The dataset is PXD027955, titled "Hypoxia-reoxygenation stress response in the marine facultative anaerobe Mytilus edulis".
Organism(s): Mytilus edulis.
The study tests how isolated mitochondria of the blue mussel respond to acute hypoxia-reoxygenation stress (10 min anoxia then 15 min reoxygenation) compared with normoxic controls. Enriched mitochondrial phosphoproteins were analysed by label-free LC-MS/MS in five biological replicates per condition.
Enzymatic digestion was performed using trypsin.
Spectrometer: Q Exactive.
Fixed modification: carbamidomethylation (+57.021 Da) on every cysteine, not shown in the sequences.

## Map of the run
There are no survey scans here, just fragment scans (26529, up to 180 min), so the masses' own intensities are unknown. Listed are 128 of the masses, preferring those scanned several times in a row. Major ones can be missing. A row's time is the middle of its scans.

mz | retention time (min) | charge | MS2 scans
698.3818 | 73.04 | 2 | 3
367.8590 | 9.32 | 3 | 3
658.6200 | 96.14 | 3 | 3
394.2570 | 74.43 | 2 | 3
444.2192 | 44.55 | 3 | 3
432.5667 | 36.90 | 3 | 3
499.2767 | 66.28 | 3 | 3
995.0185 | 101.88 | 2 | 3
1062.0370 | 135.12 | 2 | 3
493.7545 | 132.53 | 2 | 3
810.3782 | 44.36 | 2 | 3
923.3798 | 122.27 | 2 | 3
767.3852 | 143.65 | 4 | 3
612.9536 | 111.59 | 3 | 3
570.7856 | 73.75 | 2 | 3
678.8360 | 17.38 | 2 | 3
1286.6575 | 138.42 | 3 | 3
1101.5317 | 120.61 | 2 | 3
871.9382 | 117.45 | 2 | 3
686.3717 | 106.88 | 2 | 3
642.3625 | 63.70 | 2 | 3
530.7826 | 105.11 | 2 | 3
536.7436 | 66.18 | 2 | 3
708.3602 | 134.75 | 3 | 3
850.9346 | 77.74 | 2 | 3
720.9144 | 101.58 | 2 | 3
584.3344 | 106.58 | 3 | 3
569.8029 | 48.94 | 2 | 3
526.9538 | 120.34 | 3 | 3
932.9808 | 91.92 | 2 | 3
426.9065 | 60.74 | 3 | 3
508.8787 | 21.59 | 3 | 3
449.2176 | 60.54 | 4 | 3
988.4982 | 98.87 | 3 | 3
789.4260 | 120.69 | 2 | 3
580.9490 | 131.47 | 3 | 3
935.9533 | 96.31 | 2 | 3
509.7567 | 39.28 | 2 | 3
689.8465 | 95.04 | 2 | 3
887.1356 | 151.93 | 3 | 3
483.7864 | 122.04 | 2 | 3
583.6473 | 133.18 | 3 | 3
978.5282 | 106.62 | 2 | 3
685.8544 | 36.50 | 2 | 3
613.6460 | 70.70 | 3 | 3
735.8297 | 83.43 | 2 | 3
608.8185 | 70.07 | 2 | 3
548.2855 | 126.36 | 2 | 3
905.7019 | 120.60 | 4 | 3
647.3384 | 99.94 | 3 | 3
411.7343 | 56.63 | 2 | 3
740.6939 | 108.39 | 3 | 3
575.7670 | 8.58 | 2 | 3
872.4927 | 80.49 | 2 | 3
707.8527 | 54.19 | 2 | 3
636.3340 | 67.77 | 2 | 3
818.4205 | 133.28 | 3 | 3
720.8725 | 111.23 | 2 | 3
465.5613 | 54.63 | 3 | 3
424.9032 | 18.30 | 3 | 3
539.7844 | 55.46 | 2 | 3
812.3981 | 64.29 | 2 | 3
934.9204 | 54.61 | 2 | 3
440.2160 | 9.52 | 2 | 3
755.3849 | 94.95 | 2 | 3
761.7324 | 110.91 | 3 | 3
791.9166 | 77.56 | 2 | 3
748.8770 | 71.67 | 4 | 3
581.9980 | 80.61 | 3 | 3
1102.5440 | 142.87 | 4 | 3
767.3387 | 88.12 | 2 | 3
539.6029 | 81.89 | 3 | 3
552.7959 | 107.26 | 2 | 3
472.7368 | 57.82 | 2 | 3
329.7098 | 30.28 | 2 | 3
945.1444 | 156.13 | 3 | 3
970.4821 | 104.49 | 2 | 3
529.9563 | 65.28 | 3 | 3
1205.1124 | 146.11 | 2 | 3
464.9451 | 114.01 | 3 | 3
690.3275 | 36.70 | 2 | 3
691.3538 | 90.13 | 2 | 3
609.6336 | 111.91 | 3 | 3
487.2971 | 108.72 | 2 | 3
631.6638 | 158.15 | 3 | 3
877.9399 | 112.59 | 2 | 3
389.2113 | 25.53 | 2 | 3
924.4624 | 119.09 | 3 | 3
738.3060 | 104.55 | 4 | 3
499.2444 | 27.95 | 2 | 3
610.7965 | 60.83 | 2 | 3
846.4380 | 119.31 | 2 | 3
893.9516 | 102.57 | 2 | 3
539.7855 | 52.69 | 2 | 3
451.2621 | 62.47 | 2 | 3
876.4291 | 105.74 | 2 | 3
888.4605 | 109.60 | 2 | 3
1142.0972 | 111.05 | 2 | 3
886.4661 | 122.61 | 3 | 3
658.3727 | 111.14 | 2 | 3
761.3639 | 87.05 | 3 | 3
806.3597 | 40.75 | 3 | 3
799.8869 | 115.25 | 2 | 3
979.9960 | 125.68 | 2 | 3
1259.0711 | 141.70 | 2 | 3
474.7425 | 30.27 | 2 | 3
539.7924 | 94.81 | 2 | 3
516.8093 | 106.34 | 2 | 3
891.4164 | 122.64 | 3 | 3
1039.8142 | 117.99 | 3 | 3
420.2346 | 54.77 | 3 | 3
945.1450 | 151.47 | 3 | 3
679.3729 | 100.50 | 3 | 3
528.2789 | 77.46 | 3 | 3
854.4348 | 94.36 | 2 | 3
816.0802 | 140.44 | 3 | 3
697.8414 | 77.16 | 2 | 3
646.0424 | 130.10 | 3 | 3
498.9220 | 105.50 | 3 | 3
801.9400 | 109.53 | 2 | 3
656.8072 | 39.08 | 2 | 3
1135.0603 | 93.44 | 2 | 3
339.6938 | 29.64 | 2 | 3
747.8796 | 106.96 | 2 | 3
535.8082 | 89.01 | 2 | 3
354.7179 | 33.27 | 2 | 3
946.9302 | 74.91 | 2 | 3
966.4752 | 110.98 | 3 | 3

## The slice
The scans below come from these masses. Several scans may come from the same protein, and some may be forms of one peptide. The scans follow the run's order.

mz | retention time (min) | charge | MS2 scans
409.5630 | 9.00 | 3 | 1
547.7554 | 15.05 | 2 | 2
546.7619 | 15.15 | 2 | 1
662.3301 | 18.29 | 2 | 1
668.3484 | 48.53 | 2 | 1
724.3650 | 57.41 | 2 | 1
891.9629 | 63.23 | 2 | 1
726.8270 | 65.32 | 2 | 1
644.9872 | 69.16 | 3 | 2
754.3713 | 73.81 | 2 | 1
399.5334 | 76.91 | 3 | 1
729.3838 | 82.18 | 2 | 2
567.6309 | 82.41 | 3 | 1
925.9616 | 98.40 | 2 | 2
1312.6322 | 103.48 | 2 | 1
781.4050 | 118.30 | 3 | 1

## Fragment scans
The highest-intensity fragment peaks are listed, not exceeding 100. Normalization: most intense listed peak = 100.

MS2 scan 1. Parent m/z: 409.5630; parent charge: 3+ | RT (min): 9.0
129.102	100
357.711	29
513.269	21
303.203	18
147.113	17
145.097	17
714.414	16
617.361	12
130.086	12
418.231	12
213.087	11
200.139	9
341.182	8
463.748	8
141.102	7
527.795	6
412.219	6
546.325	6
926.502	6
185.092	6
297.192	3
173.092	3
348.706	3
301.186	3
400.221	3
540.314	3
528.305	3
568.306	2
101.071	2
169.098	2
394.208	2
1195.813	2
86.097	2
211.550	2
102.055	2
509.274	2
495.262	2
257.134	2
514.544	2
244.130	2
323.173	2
Peptide: TAKPDPAKN[+0.9840]GVK, near certain, 99%
Ions assigned: 129.10 (y1-H2O) | 357.71 (y7++) | 513.27 (b5) | 303.20 (y3) | 147.11 (y1) | 145.10 (a2) | 714.41 (y7) | 617.36 (y6) | 130.09 (y1-NH3) | 418.23 (y4) | 213.09 (PD internal) | 200.14 (AK internal) | 341.18 (b7++) | 463.75 (y9++) | 141.10 (PA-CO internal) | 527.80 (y10++) | 412.22 (AKPD internal) | 546.33 (y5) | 926.50 (y9) | 185.09 (PD-CO internal) | 297.19 (AKP internal) | 173.09 (b2) | 301.19 (b3) | 400.22 (y4-H2O) | 568.31 (PAKN[+0.9840]GV internal) | 169.10 (PA internal) | 509.27 (PDPAK internal) | 495.26 (b5-H2O) | 257.13 (b5++) | 244.13 (KN[+0.9840] internal)

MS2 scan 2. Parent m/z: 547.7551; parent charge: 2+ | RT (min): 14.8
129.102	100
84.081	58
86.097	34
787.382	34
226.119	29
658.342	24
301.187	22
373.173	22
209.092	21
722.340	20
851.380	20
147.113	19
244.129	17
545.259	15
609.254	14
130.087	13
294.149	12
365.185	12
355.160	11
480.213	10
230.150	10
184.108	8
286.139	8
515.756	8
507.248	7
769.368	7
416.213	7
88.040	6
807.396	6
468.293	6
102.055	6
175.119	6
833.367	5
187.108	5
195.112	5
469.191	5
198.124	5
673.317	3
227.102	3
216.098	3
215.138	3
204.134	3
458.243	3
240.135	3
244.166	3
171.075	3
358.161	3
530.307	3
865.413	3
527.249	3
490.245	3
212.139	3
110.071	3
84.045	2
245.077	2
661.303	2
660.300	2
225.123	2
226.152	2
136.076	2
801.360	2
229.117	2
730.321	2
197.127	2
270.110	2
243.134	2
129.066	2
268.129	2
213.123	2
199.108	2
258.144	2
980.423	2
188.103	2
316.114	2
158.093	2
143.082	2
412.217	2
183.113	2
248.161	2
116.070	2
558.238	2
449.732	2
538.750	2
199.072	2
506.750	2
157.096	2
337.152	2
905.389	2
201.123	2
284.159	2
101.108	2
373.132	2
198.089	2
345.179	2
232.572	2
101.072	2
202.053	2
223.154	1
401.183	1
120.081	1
Peptide: DKEIEDAM[+15.9949]K, near certain, 99%
Ions assigned: 129.10 (y1-H2O) | 84.08 (imm(K-NH3)) | 86.10 (imm(L/I)) | 787.38 (y7-CH4SO) | 226.12 (b2-H2O) | 658.34 (y6-CH4SO) | 301.19 (y3-CH4SO) | 373.17 (b3) | 722.34 (y6) | 851.38 (y7) | 147.11 (y1) | 244.13 (b2) | 545.26 (y5-CH4SO) | 609.25 (y5) | 130.09 (y1-NH3) | 294.15 (y2) | 365.19 (y3) | 355.16 (b3-H2O) | 480.21 (y4) | 230.15 (y2-CH4SO) | 515.76 (precursor-CH4SO++) | 416.21 (y4-CH4SO) | 88.04 (a1) | 102.06 (imm(E)) | 833.37 (y7-H2O) | 227.10 (b2-NH3) | 458.24 (y8-CH4SO++) | 358.16 (IED internal) | 490.25 (y8++) | 84.05 (imm(E-H2O)) | 801.36 (b7) | 730.32 (b6) | 316.11 (EDA internal) | 538.75 (precursor-H2O++) | 101.11 (imm(K)) | 345.18 (a3) | 401.18 (b7++)

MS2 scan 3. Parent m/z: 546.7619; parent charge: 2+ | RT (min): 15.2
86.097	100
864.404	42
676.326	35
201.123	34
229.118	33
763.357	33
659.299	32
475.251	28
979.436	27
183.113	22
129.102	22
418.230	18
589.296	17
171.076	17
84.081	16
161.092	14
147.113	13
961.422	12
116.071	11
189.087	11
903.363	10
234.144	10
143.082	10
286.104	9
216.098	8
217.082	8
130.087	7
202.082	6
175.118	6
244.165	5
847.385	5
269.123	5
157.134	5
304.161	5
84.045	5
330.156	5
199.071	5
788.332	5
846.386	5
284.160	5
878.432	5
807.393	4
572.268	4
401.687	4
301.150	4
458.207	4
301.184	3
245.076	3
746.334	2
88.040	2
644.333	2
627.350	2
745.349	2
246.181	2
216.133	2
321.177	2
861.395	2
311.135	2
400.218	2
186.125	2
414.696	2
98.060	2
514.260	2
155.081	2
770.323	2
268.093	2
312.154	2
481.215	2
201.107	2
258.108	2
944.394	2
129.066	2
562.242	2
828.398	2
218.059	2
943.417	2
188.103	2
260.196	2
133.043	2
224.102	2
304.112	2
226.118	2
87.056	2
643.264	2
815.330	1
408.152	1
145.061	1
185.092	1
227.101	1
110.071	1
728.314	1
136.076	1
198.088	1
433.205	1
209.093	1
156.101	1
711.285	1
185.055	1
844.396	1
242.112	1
Peptide: LDTSSNGPSSK, near certain, 99%
Ions assigned: 86.10 (imm(L/I)) | 864.40 (y9) | 676.33 (y7) | 201.12 (a2) | 229.12 (b2) | 763.36 (y8) | 659.30 (y7-NH3) | 475.25 (y5) | 979.44 (y10) | 129.10 (y1-H2O) | 418.23 (y4) | 589.30 (y6) | 171.08 (TS-H2O internal) | 84.08 (imm(K-NH3)) | 161.09 (TS-CO internal) | 147.11 (y1) | 961.42 (y10-H2O) | 189.09 (TS internal) | 234.14 (y2) | 286.10 (DTS-H2O internal) | 217.08 (DT internal) | 130.09 (y1-NH3) | 202.08 (SN internal) | 847.39 (y9-NH3) | 269.12 (NGP internal) | 330.16 (y7-NH3++) | 199.07 (DT-H2O internal) | 572.27 (y6-NH3) | 746.33 (y8-NH3) | 88.04 (imm(D)) | 745.35 (y8-H2O) | 216.13 (y2-H2O) | 321.18 (y3) | 400.22 (y4-H2O) | 155.08 (GP internal) | 312.15 (b3-H2O) | 481.22 (y10-H2O++) | 224.10 (GPS-H2O internal) | 304.11 (DTS internal) | 87.06 (imm(N)) | 185.09 (PS internal) | 242.11 (GPS internal)

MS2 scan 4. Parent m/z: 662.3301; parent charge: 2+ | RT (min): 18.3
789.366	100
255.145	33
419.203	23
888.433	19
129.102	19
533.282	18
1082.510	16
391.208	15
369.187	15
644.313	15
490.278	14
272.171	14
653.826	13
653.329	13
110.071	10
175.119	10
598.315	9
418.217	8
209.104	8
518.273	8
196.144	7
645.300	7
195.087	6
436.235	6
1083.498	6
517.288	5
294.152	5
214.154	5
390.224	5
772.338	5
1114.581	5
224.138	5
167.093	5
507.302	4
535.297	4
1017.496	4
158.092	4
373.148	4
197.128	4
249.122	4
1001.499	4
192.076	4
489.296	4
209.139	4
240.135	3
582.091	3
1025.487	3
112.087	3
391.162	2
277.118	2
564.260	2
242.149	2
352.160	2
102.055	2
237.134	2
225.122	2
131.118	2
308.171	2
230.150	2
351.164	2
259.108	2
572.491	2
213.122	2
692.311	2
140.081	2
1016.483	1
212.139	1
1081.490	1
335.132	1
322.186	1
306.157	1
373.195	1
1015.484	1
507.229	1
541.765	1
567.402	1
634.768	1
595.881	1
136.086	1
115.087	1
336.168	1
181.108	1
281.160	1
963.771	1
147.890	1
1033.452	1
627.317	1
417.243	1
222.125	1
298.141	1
Peptide: QLGHVPQQCTR, near certain, 99%
Ions assigned: 789.37 (y6) | 419.20 (b4-NH3) | 888.43 (y7) | 1082.51 (y9) | 391.21 (GHVP internal) | 653.83 (precursor-NH3++) | 653.33 (precursor-H2O++) | 110.07 (imm(H)) | 175.12 (y1) | 418.22 (b4-H2O) | 518.27 (b5-NH3) | 195.09 (GH internal) | 436.24 (b4) | 517.29 (b5-H2O) | 214.15 (a2) | 772.34 (y6-NH3) | 224.14 (b2-H2O) | 167.09 (GH-CO internal) | 507.30 (a5) | 535.30 (b5) | 158.09 (y1-NH3) | 197.13 (VP internal) | 209.14 (HV-CO internal) | 1025.49 (y8) | 112.09 (imm(R-NH3)) | 564.26 (y4) | 242.15 (b2) | 237.13 (HV internal) | 225.12 (b2-NH3) | 308.17 (b6-NH3++) | 692.31 (y5) | 541.77 (y9++) | 281.16 (b3-H2O)

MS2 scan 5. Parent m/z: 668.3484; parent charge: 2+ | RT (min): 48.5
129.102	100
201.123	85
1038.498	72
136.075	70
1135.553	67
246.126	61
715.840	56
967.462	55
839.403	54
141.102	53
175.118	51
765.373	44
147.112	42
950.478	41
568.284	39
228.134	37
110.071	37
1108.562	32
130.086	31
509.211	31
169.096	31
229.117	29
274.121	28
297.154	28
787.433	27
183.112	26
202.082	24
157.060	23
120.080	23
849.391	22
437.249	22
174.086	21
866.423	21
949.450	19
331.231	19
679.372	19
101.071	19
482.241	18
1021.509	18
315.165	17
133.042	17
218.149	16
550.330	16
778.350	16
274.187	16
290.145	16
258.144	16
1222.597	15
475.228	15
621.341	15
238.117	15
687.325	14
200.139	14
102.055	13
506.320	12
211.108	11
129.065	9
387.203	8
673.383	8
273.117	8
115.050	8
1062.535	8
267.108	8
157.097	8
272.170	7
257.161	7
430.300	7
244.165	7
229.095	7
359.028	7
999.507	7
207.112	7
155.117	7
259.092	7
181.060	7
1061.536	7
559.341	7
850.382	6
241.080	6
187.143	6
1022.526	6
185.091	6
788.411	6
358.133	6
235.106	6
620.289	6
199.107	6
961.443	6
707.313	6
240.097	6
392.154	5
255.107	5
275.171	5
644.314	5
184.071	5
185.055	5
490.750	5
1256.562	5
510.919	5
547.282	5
Peptide: INSAYNNEVLAK, near certain, 99%
Ions assigned: 129.10 (y1-H2O) | 201.12 (y2-NH3) | 136.08 (imm(Y)) | 147.11 (y1) | 950.48 (y8) | 228.13 (b2) | 1108.56 (y10) | 130.09 (y1-NH3) | 297.15 (b3-H2O) | 787.43 (y7) | 331.23 (y3) | 1021.51 (y9) | 315.17 (b3) | 218.15 (y2) | 1222.60 (y11) | 200.14 (a2) | 102.06 (imm(E)) | 211.11 (b2-NH3) | 673.38 (y6) | 273.12 (NSA internal) | 430.30 (y4) | 559.34 (y5) | 358.13 (NNE internal) | 392.15 (YNN internal) | 255.11 (NSA-H2O internal)

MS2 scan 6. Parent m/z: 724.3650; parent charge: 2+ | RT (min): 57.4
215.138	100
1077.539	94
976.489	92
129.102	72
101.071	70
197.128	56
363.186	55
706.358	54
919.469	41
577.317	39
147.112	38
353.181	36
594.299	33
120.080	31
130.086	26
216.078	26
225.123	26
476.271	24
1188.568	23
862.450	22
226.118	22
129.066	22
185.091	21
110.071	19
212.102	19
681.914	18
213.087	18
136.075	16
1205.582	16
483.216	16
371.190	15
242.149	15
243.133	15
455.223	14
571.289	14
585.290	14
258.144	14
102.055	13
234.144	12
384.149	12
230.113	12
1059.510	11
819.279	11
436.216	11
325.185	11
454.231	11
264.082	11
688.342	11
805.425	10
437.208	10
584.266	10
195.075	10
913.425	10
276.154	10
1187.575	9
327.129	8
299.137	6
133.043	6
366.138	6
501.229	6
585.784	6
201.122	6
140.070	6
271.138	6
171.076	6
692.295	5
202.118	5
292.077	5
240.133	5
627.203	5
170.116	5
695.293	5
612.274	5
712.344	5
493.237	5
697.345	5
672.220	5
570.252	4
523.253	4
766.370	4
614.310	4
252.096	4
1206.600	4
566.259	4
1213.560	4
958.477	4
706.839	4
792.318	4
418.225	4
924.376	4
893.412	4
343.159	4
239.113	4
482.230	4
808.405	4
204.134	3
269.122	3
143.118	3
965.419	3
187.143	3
Peptide: EIQTGGGVETLSEK, near certain, 99%
Ions assigned: 215.14 (a2) | 1077.54 (y11) | 976.49 (y10) | 129.10 (y1-H2O) | 101.07 (imm(Q)) | 363.19 (y3) | 706.36 (y6) | 919.47 (y9) | 577.32 (y5) | 147.11 (y1) | 353.18 (b3-H2O) | 594.30 (y12-H2O++) | 130.09 (y1-NH3) | 225.12 (b2-H2O) | 476.27 (y4) | 1188.57 (y12-NH3) | 862.45 (y8) | 212.10 (QT-H2O internal) | 1205.58 (y12) | 371.19 (b3) | 242.15 (IQ internal) | 243.13 (b2) | 258.14 (y2-H2O) | 102.06 (a1) | 230.11 (QT internal) | 454.23 (b4-H2O) | 688.34 (y6-H2O) | 805.43 (y7) | 276.15 (y2) | 1187.58 (y12-H2O) | 201.12 (LS internal) | 271.14 (GGGV internal) | 202.12 (QT-CO internal) | 958.48 (y10-H2O) | 343.16 (GGVE internal)

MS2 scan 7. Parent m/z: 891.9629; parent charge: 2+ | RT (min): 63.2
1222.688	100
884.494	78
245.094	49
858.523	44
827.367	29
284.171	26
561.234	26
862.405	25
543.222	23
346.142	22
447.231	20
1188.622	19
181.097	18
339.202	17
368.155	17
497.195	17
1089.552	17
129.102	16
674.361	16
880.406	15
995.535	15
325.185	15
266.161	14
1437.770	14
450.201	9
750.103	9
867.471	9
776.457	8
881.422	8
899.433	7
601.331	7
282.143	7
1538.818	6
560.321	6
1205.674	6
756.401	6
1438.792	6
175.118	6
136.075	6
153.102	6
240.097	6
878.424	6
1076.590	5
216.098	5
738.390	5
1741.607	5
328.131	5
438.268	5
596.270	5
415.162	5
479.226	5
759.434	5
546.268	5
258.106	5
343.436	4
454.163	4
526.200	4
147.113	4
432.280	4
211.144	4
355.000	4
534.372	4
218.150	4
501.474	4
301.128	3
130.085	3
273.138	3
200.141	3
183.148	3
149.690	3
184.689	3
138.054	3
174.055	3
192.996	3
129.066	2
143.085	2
Peptide: PM[+15.9949]TSQPLQPINLYHK, near certain, 98%
Ions assigned: 1222.69 (y10) | 884.49 (y7) | 245.09 (b2) | 284.17 (y2) | 561.23 (b5) | 543.22 (b5-H2O) | 346.14 (b3) | 447.23 (y3) | 181.10 (b2-CH4SO) | 339.20 (QPL internal) | 129.10 (y1-H2O) | 674.36 (y5) | 995.54 (y8-NH3) | 325.19 (PIN internal) | 266.16 (y2-H2O) | 1437.77 (y12) | 867.47 (y7-NH3) | 881.42 (b8-H2O) | 899.43 (b8) | 601.33 (PINLY internal) | 282.14 (b3-CH4SO) | 1538.82 (y13) | 560.32 (y4) | 1205.67 (y10-NH3) | 136.08 (imm(Y)) | 216.10 (SQ internal) | 738.39 (PINLYH internal) | 328.13 (b3-H2O) | 438.27 (PINL internal) | 415.16 (b4-H2O) | 147.11 (y1) | 211.14 (PL internal) | 301.13 (YH internal) | 130.09 (y1-NH3) | 183.15 (PL-CO internal)

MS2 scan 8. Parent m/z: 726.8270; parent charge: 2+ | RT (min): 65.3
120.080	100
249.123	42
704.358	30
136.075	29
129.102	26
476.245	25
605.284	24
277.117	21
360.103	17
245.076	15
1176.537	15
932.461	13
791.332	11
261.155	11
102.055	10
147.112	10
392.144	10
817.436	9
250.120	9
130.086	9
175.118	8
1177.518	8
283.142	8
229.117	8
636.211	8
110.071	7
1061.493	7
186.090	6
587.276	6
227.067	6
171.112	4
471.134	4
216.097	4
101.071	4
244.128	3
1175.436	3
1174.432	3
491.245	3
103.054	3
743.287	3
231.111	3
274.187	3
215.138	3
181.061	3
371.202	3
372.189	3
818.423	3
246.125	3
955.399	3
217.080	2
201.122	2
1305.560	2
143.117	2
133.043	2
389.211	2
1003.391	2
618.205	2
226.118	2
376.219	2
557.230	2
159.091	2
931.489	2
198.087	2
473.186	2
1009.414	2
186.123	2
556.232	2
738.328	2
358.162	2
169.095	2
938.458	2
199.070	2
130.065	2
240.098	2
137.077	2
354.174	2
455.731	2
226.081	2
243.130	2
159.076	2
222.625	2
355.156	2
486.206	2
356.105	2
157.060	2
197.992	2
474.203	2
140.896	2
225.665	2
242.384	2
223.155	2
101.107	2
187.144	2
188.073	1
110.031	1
Peptide: FEDEDIVESQNK, near certain, 99%
Ions assigned: 120.08 (imm(F)) | 249.12 (a2) | 704.36 (y6) | 129.10 (y1-H2O) | 476.25 (y4) | 605.28 (y5) | 277.12 (b2) | 360.10 (DED internal) | 245.08 (ED internal) | 1176.54 (y10) | 932.46 (y8) | 261.16 (y2) | 102.06 (imm(E)) | 147.11 (y1) | 392.14 (b3) | 817.44 (y7) | 130.09 (y1-NH3) | 229.12 (DI internal) | 636.21 (b5) | 1061.49 (y9) | 587.28 (y5-H2O) | 227.07 (ED-H2O internal) | 216.10 (SQ internal) | 101.07 (imm(Q)) | 244.13 (y2-NH3) | 371.20 (y3-H2O) | 372.19 (y3-NH3) | 217.08 (ES internal) | 201.12 (DI-CO internal) | 1305.56 (y11) | 389.21 (y3) | 618.21 (b5-H2O) | 198.09 (SQ-H2O internal) | 473.19 (DEDI internal) | 358.16 (EDI internal) | 199.07 (ES-H2O internal) | 101.11 (imm(K))

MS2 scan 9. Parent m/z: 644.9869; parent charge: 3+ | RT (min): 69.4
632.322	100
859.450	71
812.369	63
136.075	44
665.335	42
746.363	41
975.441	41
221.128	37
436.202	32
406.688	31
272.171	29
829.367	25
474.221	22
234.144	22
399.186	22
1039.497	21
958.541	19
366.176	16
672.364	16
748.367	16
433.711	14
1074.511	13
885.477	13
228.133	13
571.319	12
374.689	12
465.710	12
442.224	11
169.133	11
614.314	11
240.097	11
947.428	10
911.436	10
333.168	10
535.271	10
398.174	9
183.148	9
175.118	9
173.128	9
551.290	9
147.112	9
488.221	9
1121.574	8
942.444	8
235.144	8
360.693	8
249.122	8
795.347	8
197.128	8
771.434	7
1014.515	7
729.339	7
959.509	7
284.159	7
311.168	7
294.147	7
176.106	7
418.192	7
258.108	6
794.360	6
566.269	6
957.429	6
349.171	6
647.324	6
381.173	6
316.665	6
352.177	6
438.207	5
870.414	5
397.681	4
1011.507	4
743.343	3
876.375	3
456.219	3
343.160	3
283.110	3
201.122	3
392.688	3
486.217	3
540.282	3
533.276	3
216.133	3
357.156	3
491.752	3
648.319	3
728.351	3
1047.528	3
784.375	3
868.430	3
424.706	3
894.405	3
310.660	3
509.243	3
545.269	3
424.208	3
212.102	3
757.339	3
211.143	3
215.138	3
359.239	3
Peptide: VGHGSLNM[+15.9949]YVLNPVSDSK, near certain, 99%
Ions assigned: 632.32 (y6) | 859.45 (y8) | 812.37 (b8) | 136.08 (imm(Y)) | 665.34 (b7) | 746.36 (y7) | 975.44 (b9) | 436.20 (y4) | 406.69 (b8++) | 234.14 (y2) | 399.19 (PVSD internal) | 748.37 (y13++) | 1074.51 (b10) | 228.13 (LN internal) | 169.13 (PV-CO internal) | 614.31 (y6-H2O) | 911.44 (b9-CH4SO) | 333.17 (b7++) | 535.27 (y5) | 398.17 (b8-NH3++) | 173.13 (SL-CO internal) | 551.29 (b6) | 147.11 (y1) | 488.22 (b9++) | 1121.57 (y10) | 795.35 (b8-NH3) | 197.13 (PV internal) | 729.34 (y7-NH3) | 284.16 (PVS internal) | 311.17 (NPV internal) | 418.19 (y4-H2O) | 794.36 (b8-H2O) | 957.43 (b9-H2O) | 349.17 (y3) | 647.32 (b7-H2O) | 316.67 (y6++) | 438.21 (b5) | 397.68 (b8-H2O++) | 201.12 (SL internal) | 486.22 (PVSDS internal) | 533.28 (b6-H2O) | 216.13 (y2-H2O) | 728.35 (y7-H2O) | 784.38 (b15-NH3++) | 212.10 (NP internal)

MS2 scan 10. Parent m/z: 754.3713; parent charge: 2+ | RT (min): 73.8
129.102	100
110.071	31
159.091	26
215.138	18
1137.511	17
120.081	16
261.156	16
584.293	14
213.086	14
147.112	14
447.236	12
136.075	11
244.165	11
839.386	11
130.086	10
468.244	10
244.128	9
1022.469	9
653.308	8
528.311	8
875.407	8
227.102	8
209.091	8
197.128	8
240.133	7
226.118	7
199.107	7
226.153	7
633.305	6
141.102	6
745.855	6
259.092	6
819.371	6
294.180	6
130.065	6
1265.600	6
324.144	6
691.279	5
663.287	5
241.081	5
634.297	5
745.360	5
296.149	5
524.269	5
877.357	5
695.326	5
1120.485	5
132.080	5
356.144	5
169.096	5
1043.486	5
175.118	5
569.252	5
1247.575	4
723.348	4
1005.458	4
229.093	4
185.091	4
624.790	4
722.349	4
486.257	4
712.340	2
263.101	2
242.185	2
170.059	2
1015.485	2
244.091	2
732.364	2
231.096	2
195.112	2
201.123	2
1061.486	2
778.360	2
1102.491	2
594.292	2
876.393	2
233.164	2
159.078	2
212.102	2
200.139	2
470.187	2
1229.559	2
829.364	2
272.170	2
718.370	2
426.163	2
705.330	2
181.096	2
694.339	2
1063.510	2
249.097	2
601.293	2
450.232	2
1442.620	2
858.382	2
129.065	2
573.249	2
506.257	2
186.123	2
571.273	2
Peptide: ELKDFYQHWNK, near certain, 99%
Ions assigned: 129.10 (y1-H2O) | 110.07 (imm(H)) | 159.09 (imm(W)) | 215.14 (a2) | 1137.51 (y8) | 120.08 (imm(F)) | 261.16 (y2) | 584.29 (y4) | 147.11 (y1) | 447.24 (y3) | 136.08 (imm(Y)) | 130.09 (y1-NH3) | 468.24 (b4-H2O) | 244.13 (y2-NH3) | 1022.47 (y7) | 875.41 (y6) | 633.31 (y9++) | 745.86 (precursor-NH3++) | 1265.60 (y9) | 324.14 (HW internal) | 745.36 (precursor-H2O++) | 296.15 (HW-CO internal) | 695.33 (y5-NH3) | 1120.49 (y8-NH3) | 1043.49 (b8-H2O) | 569.25 (y8++) | 1247.58 (b9) | 1005.46 (y7-NH3) | 624.79 (y9-NH3++) | 486.26 (b4) | 712.34 (y5) | 263.10 (DF internal) | 242.19 (LK internal) | 1061.49 (b8) | 1229.56 (b9-H2O) | 426.16 (DFY internal) | 858.38 (y6-NH3)

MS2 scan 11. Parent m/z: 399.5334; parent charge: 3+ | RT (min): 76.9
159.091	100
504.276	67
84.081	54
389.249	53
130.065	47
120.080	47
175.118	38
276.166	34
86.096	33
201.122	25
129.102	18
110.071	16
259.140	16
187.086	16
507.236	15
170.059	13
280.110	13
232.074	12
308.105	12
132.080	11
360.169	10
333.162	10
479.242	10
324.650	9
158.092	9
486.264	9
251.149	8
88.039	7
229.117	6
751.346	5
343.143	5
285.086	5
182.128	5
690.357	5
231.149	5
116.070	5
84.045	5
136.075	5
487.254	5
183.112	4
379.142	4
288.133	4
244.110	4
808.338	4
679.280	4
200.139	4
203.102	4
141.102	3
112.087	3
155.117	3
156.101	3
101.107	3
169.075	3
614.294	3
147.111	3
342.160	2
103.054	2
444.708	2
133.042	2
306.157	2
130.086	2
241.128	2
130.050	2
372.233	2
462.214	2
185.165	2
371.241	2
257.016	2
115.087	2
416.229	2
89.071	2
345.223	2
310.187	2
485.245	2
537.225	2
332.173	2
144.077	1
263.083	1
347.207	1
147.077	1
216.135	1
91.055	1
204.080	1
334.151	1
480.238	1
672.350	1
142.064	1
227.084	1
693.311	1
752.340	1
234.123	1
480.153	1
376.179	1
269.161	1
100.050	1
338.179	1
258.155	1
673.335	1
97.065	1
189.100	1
Peptide: KACFWDLTR, near certain, 99%
Ions assigned: 159.09 (imm(W)) | 504.28 (y4) | 84.08 (imm(K-NH3)) | 389.25 (y3) | 120.08 (imm(F)) | 175.12 (y1) | 276.17 (y2) | 86.10 (imm(L/I)) | 201.12 (DL-CO internal) | 259.14 (y2-NH3) | 507.24 (b4) | 280.11 (CF-CO internal) | 232.07 (AC internal) | 308.11 (CF internal) | 360.17 (b3) | 479.24 (a4) | 158.09 (y1-NH3) | 486.26 (y4-H2O) | 88.04 (imm(D)) | 229.12 (DL internal) | 343.14 (b3-NH3) | 182.13 (b2-H2O) | 690.36 (y5) | 487.25 (y4-NH3) | 183.11 (b2-NH3) | 379.14 (ACF internal) | 808.34 (b6) | 200.14 (b2) | 112.09 (imm(R-NH3)) | 101.11 (a1) | 342.16 (b3-H2O) | 133.04 (imm(C(cam))) | 306.16 (FW-CO internal) | 371.24 (y3-H2O) | 332.17 (a3) | 204.08 (AC-CO internal) | 334.15 (FW internal) | 672.35 (y5-H2O) | 693.31 (b5) | 258.16 (y2-H2O)

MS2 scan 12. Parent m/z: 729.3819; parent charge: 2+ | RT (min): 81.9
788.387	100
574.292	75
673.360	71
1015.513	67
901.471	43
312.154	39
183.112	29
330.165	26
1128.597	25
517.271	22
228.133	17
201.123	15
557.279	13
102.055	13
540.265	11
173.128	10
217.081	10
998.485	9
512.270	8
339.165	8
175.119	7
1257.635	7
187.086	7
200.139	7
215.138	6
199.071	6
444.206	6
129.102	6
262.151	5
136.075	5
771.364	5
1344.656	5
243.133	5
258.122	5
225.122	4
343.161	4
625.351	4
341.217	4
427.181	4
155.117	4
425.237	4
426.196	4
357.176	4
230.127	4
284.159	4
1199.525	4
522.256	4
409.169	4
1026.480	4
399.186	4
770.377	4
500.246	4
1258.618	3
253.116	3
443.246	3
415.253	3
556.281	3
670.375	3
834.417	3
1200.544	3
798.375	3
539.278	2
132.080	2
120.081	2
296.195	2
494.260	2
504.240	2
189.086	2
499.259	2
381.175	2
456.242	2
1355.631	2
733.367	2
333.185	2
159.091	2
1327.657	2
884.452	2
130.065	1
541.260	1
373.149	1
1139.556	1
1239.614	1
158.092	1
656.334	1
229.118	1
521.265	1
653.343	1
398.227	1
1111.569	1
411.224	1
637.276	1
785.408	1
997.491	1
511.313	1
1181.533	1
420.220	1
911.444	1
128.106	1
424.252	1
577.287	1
Peptide: LSELNIDVGPSASR, near certain, 99%
Ions assigned: 788.39 (y8) | 574.29 (y6) | 673.36 (y7) | 1015.51 (y10) | 901.47 (y9) | 312.15 (b3-H2O) | 183.11 (b2-H2O) | 330.17 (b3) | 1128.60 (y11) | 517.27 (y5) | 228.13 (LN internal) | 201.12 (b2) | 102.06 (imm(E)) | 540.27 (b5-NH3) | 173.13 (a2) | 217.08 (SE internal) | 998.49 (y10-NH3) | 339.17 (ELN-H2O internal) | 175.12 (y1) | 1257.64 (y12) | 200.14 (LN-CO internal) | 215.14 (EL-CO internal) | 199.07 (SE-H2O internal) | 444.21 (SELN internal) | 262.15 (y2) | 771.36 (y8-NH3) | 243.13 (EL internal) | 225.12 (EL-H2O internal) | 343.16 (NID internal) | 341.22 (LNI internal) | 425.24 (b4-H2O) | 357.18 (ELN internal) | 770.38 (y8-H2O) | 500.25 (y5-NH3) | 443.25 (b4) | 415.25 (a4) | 556.28 (y6-H2O) | 670.38 (b6) | 539.28 (b5-H2O) | 189.09 (SE-CO internal) | 499.26 (y5-H2O) | 456.24 (LNID internal) | 333.19 (y3) | 884.45 (y9-NH3) | 158.09 (y1-NH3) | 656.33 (y7-NH3) | 229.12 (ID internal) | 653.34 (b6-NH3) | 1111.57 (y11-NH3) | 785.41 (b7) | 420.22 (y4)

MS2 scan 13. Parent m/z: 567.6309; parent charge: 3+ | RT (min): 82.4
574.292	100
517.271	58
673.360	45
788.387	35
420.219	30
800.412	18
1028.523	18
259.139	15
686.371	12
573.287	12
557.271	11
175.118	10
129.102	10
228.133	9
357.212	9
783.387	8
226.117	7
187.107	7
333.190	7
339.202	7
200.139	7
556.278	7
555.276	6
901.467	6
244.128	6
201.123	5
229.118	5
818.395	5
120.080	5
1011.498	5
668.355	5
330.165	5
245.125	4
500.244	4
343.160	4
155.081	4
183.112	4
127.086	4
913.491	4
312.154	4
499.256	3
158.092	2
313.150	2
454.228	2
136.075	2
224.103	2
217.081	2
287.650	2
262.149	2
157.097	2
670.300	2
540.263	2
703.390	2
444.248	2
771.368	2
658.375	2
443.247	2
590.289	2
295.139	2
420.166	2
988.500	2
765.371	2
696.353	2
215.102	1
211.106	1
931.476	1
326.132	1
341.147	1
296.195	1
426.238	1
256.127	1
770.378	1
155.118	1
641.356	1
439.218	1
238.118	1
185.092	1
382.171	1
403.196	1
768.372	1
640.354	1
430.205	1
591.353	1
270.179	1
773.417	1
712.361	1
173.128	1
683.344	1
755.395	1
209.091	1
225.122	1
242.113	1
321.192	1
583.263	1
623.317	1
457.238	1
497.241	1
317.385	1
Relative to scan 12, this peptide measures about 243.12 Da heavier. The peaks in common include scan 12's y2, y3, y4, y5, y6, y7, y8 and y9. Shifted by that mass: scan 12's b2 to 444.25 (b4 here), b3 to 573.29 (b5 here), b4 to 686.37 (b6 here), b6 to 913.49 (b8 here), b7 to 1028.52 (b9 here).
Peptide: DKLSELNIDVGPSASR, near certain, 99%
Ions assigned: 574.29 (y6) | 517.27 (y5) | 673.36 (y7) | 788.39 (y8) | 420.22 (y4) | 800.41 (b7) | 1028.52 (b9) | 259.14 (y5++) | 686.37 (b6) | 573.29 (b5) | 557.27 (y6-NH3) | 175.12 (y1) | 129.10 (VG-CO internal) | 228.13 (LN internal) | 357.21 (b3) | 783.39 (b7-NH3) | 226.12 (b2-H2O) | 187.11 (DV-CO internal) | 333.19 (y3) | 339.20 (b3-H2O) | 200.14 (LN-CO internal) | 556.28 (y6-H2O) | 555.28 (b5-H2O) | 901.47 (y9) | 244.13 (b2) | 201.12 (LS internal) | 229.12 (ID internal) | 1011.50 (b9-NH3) | 668.36 (b6-H2O) | 330.17 (LSE internal) | 245.13 (y2-NH3) | 500.24 (y5-NH3) | 343.16 (NID internal) | 155.08 (GP internal) | 183.11 (LS-H2O internal) | 127.09 (GP-CO internal) | 913.49 (b8) | 312.15 (LSE-H2O internal) | 499.26 (y5-H2O) | 158.09 (y1-NH3) | 313.15 (GPSA internal) | 224.10 (GPS-H2O internal) | 217.08 (SE internal) | 287.65 (y6++) | 262.15 (y2) | 157.10 (VG internal) | 444.25 (b4) | 771.37 (y8-NH3) | 658.38 (a6) | 443.25 (LSEL internal) | 215.10 (DV internal) | 426.24 (b4-H2O) | 256.13 (PSA internal) | 770.38 (y8-H2O) | 238.12 (PSA-H2O internal) | 185.09 (PS internal) | 403.20 (y4-NH3) | 173.13 (LS-CO internal) | 242.11 (GPS internal)

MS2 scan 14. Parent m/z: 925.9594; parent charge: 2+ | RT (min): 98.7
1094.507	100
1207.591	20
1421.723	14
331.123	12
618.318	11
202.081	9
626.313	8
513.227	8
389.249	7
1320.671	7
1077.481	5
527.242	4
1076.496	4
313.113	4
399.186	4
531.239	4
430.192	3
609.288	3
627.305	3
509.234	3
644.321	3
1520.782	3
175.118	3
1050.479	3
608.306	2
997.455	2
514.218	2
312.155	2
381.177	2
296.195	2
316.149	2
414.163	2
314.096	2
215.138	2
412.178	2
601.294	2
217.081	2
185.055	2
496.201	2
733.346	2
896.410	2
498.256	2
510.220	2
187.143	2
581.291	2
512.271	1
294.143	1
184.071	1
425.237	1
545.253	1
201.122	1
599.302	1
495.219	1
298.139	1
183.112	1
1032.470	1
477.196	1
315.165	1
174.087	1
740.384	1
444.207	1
Peptide: NSEVTLIPTYDNDTLR, near certain, 99%
Ions assigned: 1094.51 (y9) | 1207.59 (y10) | 1421.72 (y12) | 331.12 (b3) | 618.32 (y5) | 202.08 (b2) | 626.31 (b6-H2O) | 513.23 (b5-H2O) | 389.25 (y3) | 1320.67 (y11) | 1077.48 (y9-NH3) | 1076.50 (y9-H2O) | 313.11 (b3-H2O) | 531.24 (b5) | 430.19 (b4) | 644.32 (b6) | 1520.78 (y13) | 175.12 (y1) | 997.46 (y8) | 514.22 (b5-NH3) | 316.15 (SEV internal) | 314.10 (b3-NH3) | 215.14 (TL internal) | 412.18 (b4-H2O) | 601.29 (y5-NH3) | 217.08 (SE internal) | 185.06 (b2-NH3) | 733.35 (y6) | 896.41 (y7) | 187.14 (TL-CO internal) | 184.07 (b2-H2O) | 201.12 (VT internal) | 298.14 (SEV-H2O internal) | 183.11 (VT-H2O internal) | 477.20 (PTYD internal) | 174.09 (a2) | 740.38 (b7-NH3) | 444.21 (NDTL internal)

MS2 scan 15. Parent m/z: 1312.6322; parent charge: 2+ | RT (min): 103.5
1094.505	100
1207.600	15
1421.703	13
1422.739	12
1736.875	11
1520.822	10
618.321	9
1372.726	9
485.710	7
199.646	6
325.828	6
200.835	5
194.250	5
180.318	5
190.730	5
Compared with scan 14, this peptide measures about 773.35 Da heavier. The peaks in common include scan 14's y5, y9, y10 and y12.
Peptide: ETWDNKNSEVTLIPTYDNDTLR, very likely, 90%
Ions assigned: 1094.51 (y9) | 1207.60 (y10) | 1421.70 (y12) | 1736.88 (y15) | 1520.82 (y13) | 618.32 (y5)

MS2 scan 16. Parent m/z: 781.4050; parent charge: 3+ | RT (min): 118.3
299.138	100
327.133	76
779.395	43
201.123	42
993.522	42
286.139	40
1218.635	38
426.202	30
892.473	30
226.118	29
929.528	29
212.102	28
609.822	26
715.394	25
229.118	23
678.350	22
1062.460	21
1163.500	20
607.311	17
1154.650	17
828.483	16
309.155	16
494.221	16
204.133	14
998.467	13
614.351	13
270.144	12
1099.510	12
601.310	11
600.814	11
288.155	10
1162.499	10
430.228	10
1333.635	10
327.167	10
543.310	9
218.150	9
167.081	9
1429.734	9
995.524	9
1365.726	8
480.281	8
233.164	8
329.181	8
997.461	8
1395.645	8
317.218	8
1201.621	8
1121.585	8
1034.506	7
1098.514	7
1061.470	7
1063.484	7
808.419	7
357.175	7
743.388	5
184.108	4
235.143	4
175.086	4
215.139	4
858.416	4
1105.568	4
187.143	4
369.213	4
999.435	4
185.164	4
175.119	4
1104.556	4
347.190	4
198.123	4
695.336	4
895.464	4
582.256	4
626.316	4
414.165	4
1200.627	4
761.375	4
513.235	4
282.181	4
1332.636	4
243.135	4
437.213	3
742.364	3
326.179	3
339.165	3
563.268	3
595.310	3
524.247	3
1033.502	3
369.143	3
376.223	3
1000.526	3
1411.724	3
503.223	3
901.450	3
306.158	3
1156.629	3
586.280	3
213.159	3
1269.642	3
Peptide: YYVLSSLSPNPQTLTALM[+15.9949]EAK, near certain, 99%
Ions assigned: 299.14 (a2) | 327.13 (b2) | 779.40 (y7) | 201.12 (y2-NH3) | 993.52 (y9) | 1218.64 (y11) | 426.20 (b3) | 892.47 (y8) | 226.12 (PQ internal) | 929.53 (y9-CH4SO) | 212.10 (PN internal) | 609.82 (y11++) | 715.39 (y7-CH4SO) | 678.35 (y6) | 607.31 (y5) | 828.48 (y8-CH4SO) | 309.16 (PNP internal) | 494.22 (y4) | 614.35 (y6-CH4SO) | 270.14 (LSS-H2O internal) | 601.31 (y11-NH3++) | 600.81 (y11-H2O++) | 288.16 (LSS internal) | 430.23 (y4-CH4SO) | 327.17 (PQT internal) | 543.31 (y5-CH4SO) | 218.15 (y2) | 1429.73 (y13) | 1365.73 (y13-CH4SO) | 329.18 (y3-H2O) | 1201.62 (y11-NH3) | 1121.59 (y10) | 808.42 (b7-H2O) | 184.11 (PN-CO internal) | 215.14 (TL internal) | 1105.57 (y10-NH3 isotope) | 187.14 (TL-CO internal) | 185.16 (VL-CO internal) | 1104.56 (y10-NH3) | 347.19 (y3) | 198.12 (PQ-CO internal) | 695.34 (b6-H2O) | 626.32 (b5) | 1200.63 (y11-H2O) | 761.38 (y7-H2O) | 1332.64 (b12-NH3) | 437.21 (PNPQ internal) | 376.22 (YVL internal) | 1411.72 (y13-H2O) | 213.16 (VL internal)

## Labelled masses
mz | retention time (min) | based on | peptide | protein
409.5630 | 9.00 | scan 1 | TAKPDPAKN[+0.9840]GVK | Microtubule-associated protein futsch,Electromotor neuron-associated protein 2 (A0A8S3TQ29)
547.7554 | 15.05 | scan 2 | DKEIEDAM[+15.9949]K | Microtubule-associated protein futsch,Electromotor neuron-associated protein 2 (A0A8S3TQ29)
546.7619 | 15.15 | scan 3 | LDTSSNGPSSK | Microtubule-associated protein futsch,Electromotor neuron-associated protein 2 (A0A8S3TQ29)
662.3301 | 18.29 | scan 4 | QLGHVPQQCTR | Microtubule-associated protein futsch,Electromotor neuron-associated protein 2 (A0A8S3TQ29)
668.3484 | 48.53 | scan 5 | INSAYNNEVLAK | ADAM10 (A0A8S3QYU6)
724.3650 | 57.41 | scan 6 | EIQTGGGVETLSEK | Microtubule-associated protein futsch,Electromotor neuron-associated protein 2 (A0A8S3TQ29)
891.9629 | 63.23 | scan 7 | PM[+15.9949]TSQPLQPINLYHK | Microtubule-associated protein futsch,Electromotor neuron-associated protein 2 (A0A8S3TQ29)
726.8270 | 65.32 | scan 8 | FEDEDIVESQNK | Microtubule-associated protein futsch,Electromotor neuron-associated protein 2 (A0A8S3TQ29)
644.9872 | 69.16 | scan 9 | VGHGSLNM[+15.9949]YVLNPVSDSK | Microtubule-associated protein futsch,Electromotor neuron-associated protein 2 (A0A8S3TQ29)
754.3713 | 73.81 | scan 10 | ELKDFYQHWNK | Microtubule-associated protein futsch,Electromotor neuron-associated protein 2 (A0A8S3TQ29)
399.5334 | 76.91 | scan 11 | KACFWDLTR | Microtubule-associated protein futsch,Electromotor neuron-associated protein 2 (A0A8S3TQ29)
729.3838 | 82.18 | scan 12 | LSELNIDVGPSASR | Microtubule-associated protein futsch,Electromotor neuron-associated protein 2 (A0A8S3TQ29)
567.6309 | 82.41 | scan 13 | DKLSELNIDVGPSASR | Microtubule-associated protein futsch,Electromotor neuron-associated protein 2 (A0A8S3TQ29)
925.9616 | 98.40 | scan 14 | NSEVTLIPTYDNDTLR | Microtubule-associated protein futsch,Electromotor neuron-associated protein 2 (A0A8S3TQ29)
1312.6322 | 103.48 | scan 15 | ETWDNKNSEVTLIPTYDNDTLR | Microtubule-associated protein futsch,Electromotor neuron-associated protein 2 (A0A8S3TQ29)
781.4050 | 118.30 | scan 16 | YYVLSSLSPNPQTLTALM[+15.9949]EAK | Microtubule-associated protein futsch,Electromotor neuron-associated protein 2 (A0A8S3TQ29)

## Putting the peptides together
- Scans 1, 2, 3, 4, 6, 7, 8, 9, 10, 11, 12, 13, 14, 15 and 16: 15 peptides of Microtubule-associated protein futsch,Electromotor neuron-associated protein 2 (MEDL_48354, A0A8S3TQ29). These scans cover residues 148-156, 269-277, 358-412, 909-920, 1075-1088, 1217-1228, 1241-1251, 1329-1371 and 1379-1394 of its 1413 residues.